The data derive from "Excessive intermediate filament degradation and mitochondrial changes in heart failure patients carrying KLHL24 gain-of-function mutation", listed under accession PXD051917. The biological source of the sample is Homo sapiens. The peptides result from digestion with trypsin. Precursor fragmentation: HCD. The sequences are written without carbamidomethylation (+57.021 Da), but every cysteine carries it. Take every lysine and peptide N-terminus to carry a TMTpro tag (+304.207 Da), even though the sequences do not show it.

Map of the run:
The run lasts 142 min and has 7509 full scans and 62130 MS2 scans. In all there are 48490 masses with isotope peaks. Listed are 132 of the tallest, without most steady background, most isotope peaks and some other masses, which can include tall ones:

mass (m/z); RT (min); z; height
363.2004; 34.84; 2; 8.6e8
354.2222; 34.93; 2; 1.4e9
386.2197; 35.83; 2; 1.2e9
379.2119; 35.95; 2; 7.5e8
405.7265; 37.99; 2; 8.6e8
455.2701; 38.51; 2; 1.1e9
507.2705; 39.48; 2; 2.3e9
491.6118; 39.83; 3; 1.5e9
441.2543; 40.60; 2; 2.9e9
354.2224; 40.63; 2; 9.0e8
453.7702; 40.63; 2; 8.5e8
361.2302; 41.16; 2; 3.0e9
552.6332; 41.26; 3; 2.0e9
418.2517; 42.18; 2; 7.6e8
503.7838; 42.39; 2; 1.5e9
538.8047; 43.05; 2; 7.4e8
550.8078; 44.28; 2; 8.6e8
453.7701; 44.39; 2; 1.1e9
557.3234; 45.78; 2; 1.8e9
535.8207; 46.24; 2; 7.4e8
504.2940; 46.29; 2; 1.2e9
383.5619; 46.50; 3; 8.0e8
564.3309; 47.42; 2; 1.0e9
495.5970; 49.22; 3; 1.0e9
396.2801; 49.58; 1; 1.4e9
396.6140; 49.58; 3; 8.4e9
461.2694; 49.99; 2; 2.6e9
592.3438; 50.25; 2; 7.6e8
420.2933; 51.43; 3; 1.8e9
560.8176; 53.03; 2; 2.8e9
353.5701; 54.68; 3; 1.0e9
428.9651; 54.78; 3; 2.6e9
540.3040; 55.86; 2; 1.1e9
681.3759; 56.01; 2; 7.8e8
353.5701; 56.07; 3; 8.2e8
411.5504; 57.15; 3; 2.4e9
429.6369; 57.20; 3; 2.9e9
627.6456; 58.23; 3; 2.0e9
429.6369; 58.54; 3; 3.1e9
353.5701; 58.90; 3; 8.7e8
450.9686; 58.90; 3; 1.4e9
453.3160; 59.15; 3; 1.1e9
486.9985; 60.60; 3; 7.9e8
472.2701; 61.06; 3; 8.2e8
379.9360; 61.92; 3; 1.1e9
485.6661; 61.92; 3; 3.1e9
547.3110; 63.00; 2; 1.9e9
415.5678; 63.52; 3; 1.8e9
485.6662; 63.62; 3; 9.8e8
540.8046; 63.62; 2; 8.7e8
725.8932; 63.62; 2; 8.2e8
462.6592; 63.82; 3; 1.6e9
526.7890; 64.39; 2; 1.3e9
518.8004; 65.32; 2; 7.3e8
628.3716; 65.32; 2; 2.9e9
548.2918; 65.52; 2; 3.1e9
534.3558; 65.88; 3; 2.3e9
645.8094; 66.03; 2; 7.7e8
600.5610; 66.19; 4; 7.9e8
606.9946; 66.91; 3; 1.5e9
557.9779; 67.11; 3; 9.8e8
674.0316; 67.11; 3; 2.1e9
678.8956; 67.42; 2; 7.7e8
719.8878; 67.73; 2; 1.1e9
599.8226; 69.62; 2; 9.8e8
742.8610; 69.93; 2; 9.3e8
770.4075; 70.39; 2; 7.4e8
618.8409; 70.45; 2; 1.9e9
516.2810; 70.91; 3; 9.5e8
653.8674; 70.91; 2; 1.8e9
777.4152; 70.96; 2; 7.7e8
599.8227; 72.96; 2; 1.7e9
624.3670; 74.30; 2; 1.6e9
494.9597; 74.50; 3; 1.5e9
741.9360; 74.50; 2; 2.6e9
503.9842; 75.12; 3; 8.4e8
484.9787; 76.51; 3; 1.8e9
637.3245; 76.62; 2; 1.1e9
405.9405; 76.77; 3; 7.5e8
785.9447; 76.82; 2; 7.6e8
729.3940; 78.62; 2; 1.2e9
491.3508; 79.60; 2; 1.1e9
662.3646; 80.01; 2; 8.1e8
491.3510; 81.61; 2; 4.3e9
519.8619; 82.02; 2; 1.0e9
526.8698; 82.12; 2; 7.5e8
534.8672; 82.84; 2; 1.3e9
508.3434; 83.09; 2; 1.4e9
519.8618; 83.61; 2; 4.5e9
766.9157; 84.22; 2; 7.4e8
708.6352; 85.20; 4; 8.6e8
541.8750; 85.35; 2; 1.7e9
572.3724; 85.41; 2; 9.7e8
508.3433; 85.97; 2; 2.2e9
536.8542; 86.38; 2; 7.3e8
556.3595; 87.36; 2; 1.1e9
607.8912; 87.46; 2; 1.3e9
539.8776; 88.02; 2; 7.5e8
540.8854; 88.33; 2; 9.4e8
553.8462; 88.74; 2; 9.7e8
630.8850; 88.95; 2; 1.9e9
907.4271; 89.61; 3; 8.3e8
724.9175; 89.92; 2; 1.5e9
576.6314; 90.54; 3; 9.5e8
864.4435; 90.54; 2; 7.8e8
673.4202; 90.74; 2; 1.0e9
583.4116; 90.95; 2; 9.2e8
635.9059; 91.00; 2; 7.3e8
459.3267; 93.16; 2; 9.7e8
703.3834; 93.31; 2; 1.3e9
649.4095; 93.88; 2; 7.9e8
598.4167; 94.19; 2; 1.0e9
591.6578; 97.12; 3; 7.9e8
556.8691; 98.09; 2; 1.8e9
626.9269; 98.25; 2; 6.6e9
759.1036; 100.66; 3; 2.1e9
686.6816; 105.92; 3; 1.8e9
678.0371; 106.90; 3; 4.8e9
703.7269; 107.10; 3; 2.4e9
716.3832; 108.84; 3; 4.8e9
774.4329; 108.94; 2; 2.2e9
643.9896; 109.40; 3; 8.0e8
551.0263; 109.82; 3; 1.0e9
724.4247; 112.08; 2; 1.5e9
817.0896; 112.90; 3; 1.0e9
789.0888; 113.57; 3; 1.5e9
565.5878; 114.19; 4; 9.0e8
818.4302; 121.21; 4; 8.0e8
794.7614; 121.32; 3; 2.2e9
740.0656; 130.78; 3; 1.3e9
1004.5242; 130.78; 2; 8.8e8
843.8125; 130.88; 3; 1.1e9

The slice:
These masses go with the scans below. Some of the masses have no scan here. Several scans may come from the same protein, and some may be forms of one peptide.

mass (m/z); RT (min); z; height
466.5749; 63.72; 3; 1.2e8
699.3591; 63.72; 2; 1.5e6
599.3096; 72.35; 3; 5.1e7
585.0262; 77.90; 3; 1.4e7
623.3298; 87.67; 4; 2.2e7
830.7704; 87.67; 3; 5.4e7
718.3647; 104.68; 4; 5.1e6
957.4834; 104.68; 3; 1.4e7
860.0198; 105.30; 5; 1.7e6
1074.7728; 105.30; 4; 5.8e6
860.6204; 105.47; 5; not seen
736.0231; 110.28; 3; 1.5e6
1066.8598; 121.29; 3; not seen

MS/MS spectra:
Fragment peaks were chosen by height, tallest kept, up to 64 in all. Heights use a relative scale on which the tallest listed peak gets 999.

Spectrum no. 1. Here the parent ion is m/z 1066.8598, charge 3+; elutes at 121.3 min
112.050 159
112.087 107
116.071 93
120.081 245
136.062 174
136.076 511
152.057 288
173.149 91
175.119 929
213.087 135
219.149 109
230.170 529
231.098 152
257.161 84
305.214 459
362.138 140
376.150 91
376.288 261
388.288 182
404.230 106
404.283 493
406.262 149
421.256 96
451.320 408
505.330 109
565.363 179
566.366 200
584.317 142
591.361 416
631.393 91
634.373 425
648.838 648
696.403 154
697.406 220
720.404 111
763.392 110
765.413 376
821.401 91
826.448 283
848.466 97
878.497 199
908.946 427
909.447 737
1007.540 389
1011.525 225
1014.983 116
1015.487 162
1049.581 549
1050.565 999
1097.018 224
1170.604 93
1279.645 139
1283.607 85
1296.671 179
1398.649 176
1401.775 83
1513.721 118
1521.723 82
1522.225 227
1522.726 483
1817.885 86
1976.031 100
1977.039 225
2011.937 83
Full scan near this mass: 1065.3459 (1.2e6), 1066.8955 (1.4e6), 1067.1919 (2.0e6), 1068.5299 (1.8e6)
Peak identities: {"y(1) +R": 175.119, "y(3) +FV": 421.256, "y(5) +GI": 591.361, "y(6) +E": 720.404, "y(7) +Q": 848.466, "y(8) +Y": 1011.525, "y(9)²⁺ +R": 584.317, "y(10) +E": 1296.671, "y(10)²⁺": 648.838, "y(14)²⁺": 908.946, "y(16)²⁺ +PD": 1014.983, "b(1) +V": 404.283, "b(2) +T": 505.330, "b(3) +E": 634.373, "b(4) +M": 765.413, "b(5) +L": 878.497, "b(6) +E": 1007.540, "b(7) +Y": 1170.604, "y(2)-NH3": 257.161, "y(3)-NH3": 404.230, "y(10)-NH3": 1279.645, "y(16)-NH3": 2011.937, "a(1)": 376.288, "internal PD": 213.087, "internal TE": 231.098, "internal TEM": 362.138, "internal YPD": 376.150, "imm R-NH3": 112.087, "imm F": 120.081, "imm Y": 136.076, "tag ion": 305.214, "y(14)²⁺ 13C": 909.447, "y(16)²⁺ 13C": 1015.487}
Match: VTEMLEYPDYELDERYQEGIFVR
Probability correct: 99%
From: Titin (TTN, Q8WZ42)

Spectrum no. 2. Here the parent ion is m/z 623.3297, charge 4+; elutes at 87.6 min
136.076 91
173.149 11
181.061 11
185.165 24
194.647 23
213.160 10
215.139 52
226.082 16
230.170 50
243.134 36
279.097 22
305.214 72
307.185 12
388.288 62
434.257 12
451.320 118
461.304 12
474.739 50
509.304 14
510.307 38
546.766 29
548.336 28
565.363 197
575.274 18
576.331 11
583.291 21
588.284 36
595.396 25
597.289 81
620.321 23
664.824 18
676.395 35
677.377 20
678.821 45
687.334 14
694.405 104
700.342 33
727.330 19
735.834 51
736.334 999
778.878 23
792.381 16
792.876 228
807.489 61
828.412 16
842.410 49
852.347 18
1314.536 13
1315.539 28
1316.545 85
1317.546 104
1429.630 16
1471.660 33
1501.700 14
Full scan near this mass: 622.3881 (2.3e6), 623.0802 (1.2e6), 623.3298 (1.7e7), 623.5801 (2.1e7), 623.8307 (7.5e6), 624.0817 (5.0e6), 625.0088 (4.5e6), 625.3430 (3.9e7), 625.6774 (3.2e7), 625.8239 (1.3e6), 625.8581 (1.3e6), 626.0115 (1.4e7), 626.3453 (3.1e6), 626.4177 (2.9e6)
Peak identities: {"y(1) +K": 451.320, "y(2) +N": 565.363, "y(3) +E": 694.405, "y(4) +L": 807.489, "b(1) +E": 434.257, "b(3) +AD": 620.321, "b(6)²⁺ +RGD": 474.739, "b(8)²⁺ +SG": 546.766, "b(9)²⁺ +T": 597.289, "b(10)²⁺ +Y": 678.821, "b(11) +D": 1471.660, "b(11)²⁺": 736.334, "b(12)²⁺ +L": 792.876, "b(13)²⁺ +V": 842.410, "y(2)-NH3": 548.336, "y(3)-H2O": 676.395, "y(3)-NH3": 677.377, "b(9)-H2O²⁺": 588.284, "b(11)-H2O²⁺": 727.330, "internal LV-CO": 185.165, "internal LV": 213.160, "internal LE-CO": 215.139, "internal LE": 243.134, "internal YD": 279.097, "imm Y": 136.076, "tag ion": 305.214}
Match: EADRGDSGTYDLVLENK
Probability correct: 99%
From: Titin (TTN, Q8WZ42)

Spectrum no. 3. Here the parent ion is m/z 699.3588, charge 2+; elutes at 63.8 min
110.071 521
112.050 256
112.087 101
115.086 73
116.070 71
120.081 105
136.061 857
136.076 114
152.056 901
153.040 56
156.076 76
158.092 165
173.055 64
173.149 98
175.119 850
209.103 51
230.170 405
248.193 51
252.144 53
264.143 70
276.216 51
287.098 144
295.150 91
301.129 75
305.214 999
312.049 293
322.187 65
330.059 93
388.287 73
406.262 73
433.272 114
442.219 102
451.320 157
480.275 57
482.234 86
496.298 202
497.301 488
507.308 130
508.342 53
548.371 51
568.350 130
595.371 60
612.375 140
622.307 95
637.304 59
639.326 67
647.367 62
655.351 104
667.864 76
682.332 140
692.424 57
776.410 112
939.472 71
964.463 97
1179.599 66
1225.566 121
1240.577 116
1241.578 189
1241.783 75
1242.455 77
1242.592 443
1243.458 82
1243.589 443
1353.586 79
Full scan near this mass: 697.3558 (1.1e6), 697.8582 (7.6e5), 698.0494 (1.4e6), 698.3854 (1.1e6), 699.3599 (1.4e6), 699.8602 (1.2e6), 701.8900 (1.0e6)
Peak identities: {"y(1) +R": 175.119, "y(2) +F": 322.187, "y(4) +YH": 622.307, "y(7) +NVE": 964.463, "b(3) +ENV": 647.367, "b(4) +E": 776.410, "b(5) +Y": 939.472, "y(1)-NH3": 158.092, "y(3)-NH3": 442.219, "a(1)": 406.262, "imm H": 110.071, "imm R-NH3": 112.087, "imm F": 120.081, "imm Y": 136.076, "tag ion": 305.214}
Match: ENVEYHFR
Probability correct: 99%
From: Titin (TTN, Q8WZ42)

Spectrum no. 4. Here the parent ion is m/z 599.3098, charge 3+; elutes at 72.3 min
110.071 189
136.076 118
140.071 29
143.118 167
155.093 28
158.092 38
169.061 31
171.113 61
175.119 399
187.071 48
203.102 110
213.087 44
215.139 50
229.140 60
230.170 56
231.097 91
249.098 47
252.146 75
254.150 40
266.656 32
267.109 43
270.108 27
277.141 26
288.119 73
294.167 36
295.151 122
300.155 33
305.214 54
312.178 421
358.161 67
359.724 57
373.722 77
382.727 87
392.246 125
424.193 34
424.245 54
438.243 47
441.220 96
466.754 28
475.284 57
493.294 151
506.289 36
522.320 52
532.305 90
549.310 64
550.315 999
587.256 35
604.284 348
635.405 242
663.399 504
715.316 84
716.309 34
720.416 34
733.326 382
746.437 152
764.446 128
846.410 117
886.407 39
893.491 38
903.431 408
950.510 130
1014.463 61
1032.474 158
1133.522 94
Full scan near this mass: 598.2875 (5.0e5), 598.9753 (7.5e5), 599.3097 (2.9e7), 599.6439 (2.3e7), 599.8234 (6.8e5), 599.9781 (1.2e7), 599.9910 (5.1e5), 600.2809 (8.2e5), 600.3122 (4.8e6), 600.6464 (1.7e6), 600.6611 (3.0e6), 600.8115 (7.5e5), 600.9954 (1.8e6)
Peak identities: {"y(1) +R": 175.119, "y(2) +H": 312.178, "y(3) +E": 441.220, "y(4) +Y": 604.284, "y(5) +E": 733.326, "y(6) +L": 846.410, "y(7) +G": 903.431, "y(8) +E": 1032.474, "y(9) +T": 1133.522, "b(1) +S": 392.246, "b(2) +T": 493.294, "b(3) +G": 550.315, "b(4) +L": 663.399, "b(5) +T": 764.446, "b(6) +E": 893.491, "b(7) +G": 950.510, "y(1)-NH3": 158.092, "y(2)-H2O": 294.167, "y(2)-NH3": 295.151, "y(3)-NH3": 424.193, "y(4)-NH3": 587.256, "y(5)-H2O": 715.316, "y(5)-H2O²⁺": 358.161, "y(7)-NH3": 886.407, "y(8)-H2O": 1014.463, "b(2)-H2O": 475.284, "b(3)-H2O": 532.305, "b(5)-H2O": 746.437, "a(3)": 522.320, "a(4)": 635.405, "internal GL-CO": 143.118, "internal EG-H2O": 169.061, "internal GL": 171.113, "internal EG": 187.071, "internal TE-CO": 203.102, "internal TE-H2O": 213.087, "internal LT": 215.139, "internal TE": 231.097, "internal EH-H2O": 249.098, "internal EH": 267.109, "internal TEG-H2O": 270.108, "internal TEG": 288.119, "internal EGL": 300.155, "imm H": 110.071, "imm Y": 136.076, "tag ion": 305.214}
Match: STGLTEGLEYEHR
Probability correct: 99%
From: Titin (TTN, Q8WZ42)

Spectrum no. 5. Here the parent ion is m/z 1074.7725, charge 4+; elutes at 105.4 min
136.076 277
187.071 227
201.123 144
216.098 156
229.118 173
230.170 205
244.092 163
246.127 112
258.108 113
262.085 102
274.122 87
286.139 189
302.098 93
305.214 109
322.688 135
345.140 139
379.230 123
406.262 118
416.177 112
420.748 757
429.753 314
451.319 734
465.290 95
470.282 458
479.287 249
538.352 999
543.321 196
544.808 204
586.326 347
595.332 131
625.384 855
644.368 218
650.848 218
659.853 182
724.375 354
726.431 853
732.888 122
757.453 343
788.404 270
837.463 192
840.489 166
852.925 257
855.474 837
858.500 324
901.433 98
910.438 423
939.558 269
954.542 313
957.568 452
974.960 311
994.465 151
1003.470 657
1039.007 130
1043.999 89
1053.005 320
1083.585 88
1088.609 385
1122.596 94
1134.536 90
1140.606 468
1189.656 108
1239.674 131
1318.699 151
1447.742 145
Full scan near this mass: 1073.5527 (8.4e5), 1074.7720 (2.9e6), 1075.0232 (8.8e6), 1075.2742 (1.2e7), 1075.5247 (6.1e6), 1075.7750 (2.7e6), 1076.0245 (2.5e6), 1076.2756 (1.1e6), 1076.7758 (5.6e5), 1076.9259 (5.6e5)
Peak identities: {"y(1) +K": 451.319, "y(2) +S": 538.352, "y(3) +S": 625.384, "y(4) +T": 726.431, "y(5) +E": 855.474, "y(6) +V": 954.542, "y(7) +E": 1083.585, "y(8) +G": 1140.606, "y(9) +V": 1239.674, "b(1) +T": 406.262, "b(2) +H": 543.321, "b(3) +T": 644.368, "b(3)²⁺": 322.688, "b(4) +L": 757.453, "b(4)²⁺": 379.230, "b(5) +T": 858.500, "b(5)²⁺": 429.753, "b(6) +V": 957.568, "b(6)²⁺": 479.287, "b(7) +M": 1088.609, "b(7)²⁺": 544.808, "b(8) +T": 1189.656, "b(8)²⁺": 595.332, "b(9) +E": 1318.699, "b(9)²⁺": 659.853, "b(10) +E": 1447.742, "b(10)²⁺": 724.375, "b(11)²⁺ +Q": 788.404, "b(12)²⁺ +E": 852.925, "b(13)²⁺ +D": 910.438, "b(14)²⁺ +E": 974.960, "b(15)²⁺ +G": 1003.470, "b(16)²⁺ +V": 1053.005, "b(17)²⁺ +Y": 1134.536, "y(5)-H2O": 837.463, "y(8)-H2O": 1122.596, "b(5)-H2O": 840.489, "b(5)-H2O²⁺": 420.748, "b(6)-H2O": 939.558, "b(6)-H2O²⁺": 470.282, "b(8)-H2O²⁺": 586.326, "b(9)-H2O²⁺": 650.848, "b(13)-H2O²⁺": 901.433, "b(15)-H2O²⁺": 994.465, "b(16)-H2O²⁺": 1043.999, "internal EG": 187.071, "internal TV": 201.123, "internal TN": 216.098, "internal EV": 229.118, "internal NE": 244.092, "internal CI-CO": 246.127, "internal EQ": 258.108, "internal TC": 262.085, "internal CI": 274.122, "internal EGV": 286.139, "internal DEG": 302.098, "internal TNE": 345.140, "internal ATNE": 416.177, "imm Y": 136.076, "tag ion": 305.214}
Match: THTLTVMTEEQEDEGVYTCIATNEVGEVETSSK
Probability correct: 99%
From: Titin (TTN, Q8WZ42)

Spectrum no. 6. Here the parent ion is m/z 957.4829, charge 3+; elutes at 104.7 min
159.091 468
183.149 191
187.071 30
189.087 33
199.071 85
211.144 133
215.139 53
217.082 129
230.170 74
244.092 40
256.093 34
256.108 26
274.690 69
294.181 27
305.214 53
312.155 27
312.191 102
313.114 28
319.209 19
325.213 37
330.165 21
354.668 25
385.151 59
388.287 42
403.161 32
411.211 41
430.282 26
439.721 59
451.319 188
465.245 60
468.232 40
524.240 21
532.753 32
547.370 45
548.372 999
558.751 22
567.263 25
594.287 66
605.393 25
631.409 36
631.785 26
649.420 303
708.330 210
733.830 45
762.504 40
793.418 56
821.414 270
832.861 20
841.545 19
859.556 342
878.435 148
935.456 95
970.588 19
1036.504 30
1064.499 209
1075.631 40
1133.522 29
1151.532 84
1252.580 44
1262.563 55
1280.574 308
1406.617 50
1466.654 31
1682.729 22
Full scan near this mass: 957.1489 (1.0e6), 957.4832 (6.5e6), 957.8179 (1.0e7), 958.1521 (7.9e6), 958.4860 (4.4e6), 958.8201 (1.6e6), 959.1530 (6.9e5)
Peak identities: {"y(1) +K": 451.319, "y(2) +P": 548.372, "y(2)²⁺": 274.690, "y(3) +T": 649.420, "y(3)²⁺": 325.213, "y(4) +I": 762.504, "y(5) +P": 859.556, "y(5)²⁺": 430.282, "y(7) +SE": 1075.631, "b(1) +C": 465.245, "b(2) +E": 594.287, "b(3) +N": 708.330, "b(4) +L": 821.414, "b(5) +G": 878.435, "b(6) +G": 935.456, "b(7) +E": 1064.499, "b(8) +S": 1151.532, "b(9) +E": 1280.574, "b(10) +W": 1466.654, "b(12) +SE": 1682.729, "y(3)-H2O": 631.409, "y(5)-H2O": 841.545, "y(6)-H2O": 970.588, "b(8)-H2O": 1133.522, "b(9)-H2O": 1262.563, "a(4)": 793.418, "a(7)": 1036.504, "a(9)": 1252.580, "internal PI-CO": 183.149, "internal GE": 187.071, "internal ES-CO": 189.087, "internal ES-H2O": 199.071, "internal PI": 211.144, "internal IT": 215.139, "internal ES": 217.082, "internal EN": 244.092, "internal PIT-H2O": 294.181, "internal SEI-H2O": 312.155, "internal PIT": 312.191, "internal SEI": 330.165, "internal SEW-H2O": 385.151, "internal SEW": 403.161, "imm W": 159.091, "tag ion": 305.214}
Match: CENLGGESEWSEISEPITPK
Probability correct: 99%
From: Titin (TTN, Q8WZ42)

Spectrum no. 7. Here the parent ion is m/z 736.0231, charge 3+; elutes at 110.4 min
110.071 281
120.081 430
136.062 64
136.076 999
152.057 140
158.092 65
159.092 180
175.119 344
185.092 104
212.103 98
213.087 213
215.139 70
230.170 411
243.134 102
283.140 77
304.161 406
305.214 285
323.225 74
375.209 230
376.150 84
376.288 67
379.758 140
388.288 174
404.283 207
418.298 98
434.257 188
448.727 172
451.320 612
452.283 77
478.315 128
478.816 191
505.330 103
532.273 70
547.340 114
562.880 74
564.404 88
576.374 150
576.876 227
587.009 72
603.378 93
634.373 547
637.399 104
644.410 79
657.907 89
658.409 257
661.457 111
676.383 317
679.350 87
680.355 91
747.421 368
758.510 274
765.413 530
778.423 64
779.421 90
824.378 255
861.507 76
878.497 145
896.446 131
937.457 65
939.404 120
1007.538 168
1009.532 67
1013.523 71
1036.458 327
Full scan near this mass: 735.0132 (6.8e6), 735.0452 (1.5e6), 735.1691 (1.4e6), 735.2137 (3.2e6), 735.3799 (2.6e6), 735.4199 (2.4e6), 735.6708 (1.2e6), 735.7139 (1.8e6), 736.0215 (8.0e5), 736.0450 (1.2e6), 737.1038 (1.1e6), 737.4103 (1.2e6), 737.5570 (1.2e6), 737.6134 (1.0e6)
Compared with scan 1, the neutral mass is about 992.51 Da lighter. The peaks in common include scan 1's b(1), b(2), b(3), b(4), b(5), b(6) and y(1). Shifted by that mass: that scan's y(10) to 304.161 (y(2) here).
Peak identities: {"y(1) +R": 175.119, "y(2) +E": 304.161, "y(4) +LD": 532.273, "y(6) +YE": 824.378, "y(7) +D": 939.404, "y(8) +P": 1036.458, "b(1) +V": 404.283, "b(2) +T": 505.330, "b(3) +E": 634.373, "b(4) +M": 765.413, "b(5) +L": 878.497, "b(6) +E": 1007.538, "y(1)-NH3": 158.092, "a(1)": 376.288, "internal YPD": 376.150, "imm Y": 136.076, "tag ion": 305.214}
Match: VTEMLEYPDYELDER
Probability correct: 99%
From: Titin (TTN, Q8WZ42)
Likely interfering peptide: EIEAIESDSFVQQTFR (3+), giving b(2) 547.340, b(3) 676.383, y(5) 679.350, b(4) 747.421, y(6) 778.423

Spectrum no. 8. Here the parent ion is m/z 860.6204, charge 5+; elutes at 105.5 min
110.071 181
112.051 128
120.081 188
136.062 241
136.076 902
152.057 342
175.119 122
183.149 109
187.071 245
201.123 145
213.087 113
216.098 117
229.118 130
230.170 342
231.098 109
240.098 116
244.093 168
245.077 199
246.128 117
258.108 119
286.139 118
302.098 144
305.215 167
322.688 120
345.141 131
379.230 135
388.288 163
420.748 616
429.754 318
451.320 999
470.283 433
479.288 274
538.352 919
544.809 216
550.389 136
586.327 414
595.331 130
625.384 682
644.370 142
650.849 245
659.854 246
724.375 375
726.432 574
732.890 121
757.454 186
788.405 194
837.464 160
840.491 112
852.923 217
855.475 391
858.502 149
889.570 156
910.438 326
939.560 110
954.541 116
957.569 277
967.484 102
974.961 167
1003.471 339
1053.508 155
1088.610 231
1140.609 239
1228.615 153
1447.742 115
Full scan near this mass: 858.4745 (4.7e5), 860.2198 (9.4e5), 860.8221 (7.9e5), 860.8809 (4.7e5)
Peak identities: {"y(1) +K": 451.320, "y(2) +S": 538.352, "y(3) +S": 625.384, "y(4) +T": 726.432, "y(5) +E": 855.475, "y(6) +V": 954.541, "y(8) +GE": 1140.609, "b(3) +THT": 644.370, "b(3)²⁺": 322.688, "b(4) +L": 757.454, "b(4)²⁺": 379.230, "b(5) +T": 858.502, "b(5)²⁺": 429.754, "b(6) +V": 957.569, "b(6)²⁺": 479.288, "b(7) +M": 1088.610, "b(7)²⁺": 544.809, "b(8)²⁺ +T": 595.331, "b(9)²⁺ +E": 659.854, "b(10) +E": 1447.742, "b(10)²⁺": 724.375, "b(11)²⁺ +Q": 788.405, "b(12)²⁺ +E": 852.923, "b(13)²⁺ +D": 910.438, "b(14)²⁺ +E": 974.961, "b(15)²⁺ +G": 1003.471, "y(5)-H2O": 837.464, "b(5)-H2O": 840.491, "b(5)-H2O²⁺": 420.748, "b(6)-H2O": 939.560, "b(6)-H2O²⁺": 470.283, "b(8)-H2O²⁺": 586.327, "b(9)-H2O²⁺": 650.849, "internal EG": 187.071, "internal TV": 201.123, "internal TE-H2O": 213.087, "internal TN": 216.098, "internal EV": 229.118, "internal TE": 231.098, "internal EQ-H2O": 240.098, "internal NE": 244.093, "internal ED": 245.077, "internal EQ": 258.108, "internal EGV": 286.139, "internal DEG": 302.098, "internal TNE": 345.141, "imm H": 110.071, "imm Y": 136.076, "tag ion": 305.215}
Match: THTLTVMTEEQEDEGVYTCIATNEVGEVETSSK as its M+3 isotope
Probability correct: 95%
From: Titin (TTN, Q8WZ42)

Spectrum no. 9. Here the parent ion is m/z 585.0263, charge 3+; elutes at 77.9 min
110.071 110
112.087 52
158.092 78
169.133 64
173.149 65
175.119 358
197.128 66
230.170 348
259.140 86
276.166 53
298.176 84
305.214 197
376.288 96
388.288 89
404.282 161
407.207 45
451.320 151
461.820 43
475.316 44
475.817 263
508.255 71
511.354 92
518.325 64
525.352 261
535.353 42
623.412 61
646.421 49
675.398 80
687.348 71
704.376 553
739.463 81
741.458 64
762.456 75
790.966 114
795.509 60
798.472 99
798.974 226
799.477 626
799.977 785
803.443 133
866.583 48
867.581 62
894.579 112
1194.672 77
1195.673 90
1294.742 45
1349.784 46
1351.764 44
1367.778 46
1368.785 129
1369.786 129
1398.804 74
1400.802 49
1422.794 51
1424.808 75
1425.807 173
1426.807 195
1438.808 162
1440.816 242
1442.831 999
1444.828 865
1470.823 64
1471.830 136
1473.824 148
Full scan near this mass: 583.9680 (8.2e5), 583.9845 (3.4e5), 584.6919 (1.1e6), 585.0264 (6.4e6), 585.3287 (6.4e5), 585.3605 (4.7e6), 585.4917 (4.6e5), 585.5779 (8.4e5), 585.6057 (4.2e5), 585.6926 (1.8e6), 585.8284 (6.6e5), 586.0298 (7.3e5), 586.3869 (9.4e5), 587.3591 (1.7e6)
Peak identities: {"y(1) +R": 175.119, "y(2) +T": 276.166, "y(3) +M": 407.207, "y(4) +T": 508.255, "y(6) +PV": 704.376, "y(7) +V": 803.443, "y(9) +NK": 1349.784, "y(9)²⁺": 675.398, "b(1) +V": 404.282, "b(2) +N": 518.325, "b(3)²⁺ +K": 475.817, "b(4)²⁺ +V": 525.352, "b(6)²⁺ +PV": 623.412, "b(8)²⁺ +TM": 739.463, "y(1)-NH3": 158.092, "y(2)-NH3": 259.140, "y(6)-NH3": 687.348, "a(1)": 376.288, "internal PVT": 298.176, "internal NKV": 646.421, "imm R-NH3": 112.087, "tag ion": 305.214}
Match: VNKVPVTMTR
Probability correct: 99%
From: Titin (TTN, Q8WZ42)

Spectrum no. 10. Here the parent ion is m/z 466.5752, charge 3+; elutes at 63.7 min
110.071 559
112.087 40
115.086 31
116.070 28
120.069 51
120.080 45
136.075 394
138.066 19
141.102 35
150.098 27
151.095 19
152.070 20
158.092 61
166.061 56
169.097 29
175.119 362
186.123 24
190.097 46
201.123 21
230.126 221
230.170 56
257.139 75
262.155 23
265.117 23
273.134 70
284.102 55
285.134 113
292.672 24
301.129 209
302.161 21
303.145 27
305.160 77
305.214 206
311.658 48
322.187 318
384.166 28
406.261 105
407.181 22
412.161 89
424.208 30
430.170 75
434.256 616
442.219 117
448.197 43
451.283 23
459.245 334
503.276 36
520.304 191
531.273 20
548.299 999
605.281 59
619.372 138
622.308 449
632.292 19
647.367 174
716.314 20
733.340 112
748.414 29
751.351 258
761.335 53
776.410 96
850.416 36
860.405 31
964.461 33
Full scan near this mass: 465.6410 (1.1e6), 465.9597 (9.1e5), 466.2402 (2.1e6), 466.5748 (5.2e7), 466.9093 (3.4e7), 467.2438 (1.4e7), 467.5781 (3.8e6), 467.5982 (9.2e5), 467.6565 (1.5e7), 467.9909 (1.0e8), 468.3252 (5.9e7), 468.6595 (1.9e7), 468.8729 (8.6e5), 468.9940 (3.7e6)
The same neutral mass as scan 3, at another charge and at about the same time. Recurring here: that scan's b(3), b(4), y(1), y(2), y(4) and y(7).
Peak identities: {"y(1) +R": 175.119, "y(2) +F": 322.187, "y(3) +H": 459.245, "y(3)²⁺": 230.126, "y(4) +Y": 622.308, "y(4)²⁺": 311.658, "y(5) +E": 751.351, "y(6) +V": 850.416, "y(7) +N": 964.461, "b(1) +E": 434.256, "b(2) +N": 548.299, "b(3) +V": 647.367, "b(4) +E": 776.410, "y(1)-NH3": 158.092, "y(2)-NH3": 305.160, "y(3)-NH3": 442.219, "y(4)-NH3": 605.281, "y(4)-NH3²⁺": 303.145, "y(5)-H2O": 733.340, "b(2)-NH3": 531.273, "a(1)": 406.261, "a(2)": 520.304, "a(3)": 619.372, "a(4)": 748.414, "internal HF-CO": 257.139, "internal YH-CO": 273.134, "internal HF": 285.134, "internal YH": 301.129, "internal EYH-H2O": 412.161, "internal EYH": 430.170, "internal YHF": 448.197, "imm H": 110.071, "imm R-NH3": 112.087, "imm F": 120.080, "imm Y": 136.075, "tag ion": 305.214}
Match: ENVEYHFR
Probability correct: 99%
From: Titin (TTN, Q8WZ42)

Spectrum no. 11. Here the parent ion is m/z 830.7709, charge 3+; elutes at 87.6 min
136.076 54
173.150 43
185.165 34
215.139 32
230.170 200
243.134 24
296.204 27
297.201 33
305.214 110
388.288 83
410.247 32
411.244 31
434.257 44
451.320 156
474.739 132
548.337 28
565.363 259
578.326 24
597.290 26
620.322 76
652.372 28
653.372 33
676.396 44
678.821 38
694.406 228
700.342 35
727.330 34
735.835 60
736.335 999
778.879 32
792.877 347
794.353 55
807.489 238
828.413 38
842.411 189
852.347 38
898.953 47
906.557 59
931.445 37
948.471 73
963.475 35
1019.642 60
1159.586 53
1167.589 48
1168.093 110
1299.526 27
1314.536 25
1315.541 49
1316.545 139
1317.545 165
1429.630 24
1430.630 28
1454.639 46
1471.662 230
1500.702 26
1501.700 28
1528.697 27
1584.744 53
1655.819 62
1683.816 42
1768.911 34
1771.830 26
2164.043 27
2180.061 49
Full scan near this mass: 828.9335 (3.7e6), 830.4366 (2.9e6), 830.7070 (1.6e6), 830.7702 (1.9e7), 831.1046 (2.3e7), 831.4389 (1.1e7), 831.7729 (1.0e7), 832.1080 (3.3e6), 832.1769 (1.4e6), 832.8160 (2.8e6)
The same neutral mass as scan 2, in a different charge state and at about the same time. The peaks in common include that scan's b(11), b(11)²⁺, b(12)²⁺, b(13)²⁺, y(1), y(2), y(3) and y(4).
Peak identities: {"y(1) +K": 451.320, "y(2) +N": 565.363, "y(3) +E": 694.406, "y(4) +L": 807.489, "y(5) +V": 906.557, "y(6) +L": 1019.642, "b(1) +E": 434.257, "b(3) +AD": 620.322, "b(6) +RGD": 948.471, "b(6)²⁺": 474.739, "b(9)²⁺ +SGT": 597.290, "b(10)²⁺ +Y": 678.821, "b(11) +D": 1471.662, "b(11)²⁺": 736.335, "b(12) +L": 1584.744, "b(12)²⁺": 792.877, "b(13) +V": 1683.816, "b(13)²⁺": 842.411, "b(14)²⁺ +L": 898.953, "b(15)²⁺ +E": 963.475, "y(2)-NH3": 548.337, "y(3)-H2O": 676.396, "b(6)-NH3": 931.445, "b(11)-NH3": 1454.639, "b(11)-H2O²⁺": 727.330, "a(13)": 1655.819, "internal LE-CO": 215.139, "internal LE": 243.134, "imm Y": 136.076, "tag ion": 305.214}
Match: EADRGDSGTYDLVLENK
Probability correct: 99%
From: Titin (TTN, Q8WZ42)

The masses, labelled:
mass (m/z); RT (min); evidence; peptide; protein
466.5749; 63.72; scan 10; ENVEYHFR; TTN
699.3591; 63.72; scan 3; ENVEYHFR; TTN
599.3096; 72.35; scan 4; STGLTEGLEYEHR; TTN
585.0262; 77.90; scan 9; VNKVPVTMTR; TTN
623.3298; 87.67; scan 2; EADRGDSGTYDLVLENK; TTN
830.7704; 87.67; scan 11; EADRGDSGTYDLVLENK; TTN
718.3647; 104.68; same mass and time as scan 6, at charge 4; CENLGGESEWSEISEPITPK; TTN
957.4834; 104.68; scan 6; CENLGGESEWSEISEPITPK; TTN
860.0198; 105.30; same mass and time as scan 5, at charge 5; THTLTVMTEEQEDEGVYTCIATNEVGEVETSSK; TTN
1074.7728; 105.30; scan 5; THTLTVMTEEQEDEGVYTCIATNEVGEVETSSK; TTN
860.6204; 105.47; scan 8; THTLTVMTEEQEDEGVYTCIATNEVGEVETSSK as its M+3 isotope; TTN
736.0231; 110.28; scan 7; VTEMLEYPDYELDER; TTN
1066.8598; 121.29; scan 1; VTEMLEYPDYELDERYQEGIFVR; TTN

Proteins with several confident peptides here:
- Scans 1, 2, 3, 4, 5, 6, 7, 8, 9, 10 and 11: 8 peptides of Titin (TTN, Q8WZ42). These scans cover residues 30908-30917, 30920-30932, 31054-31076, 31123-31139, 31221-31228, 31514-31546 and 31828-31847 of its 34350 residues.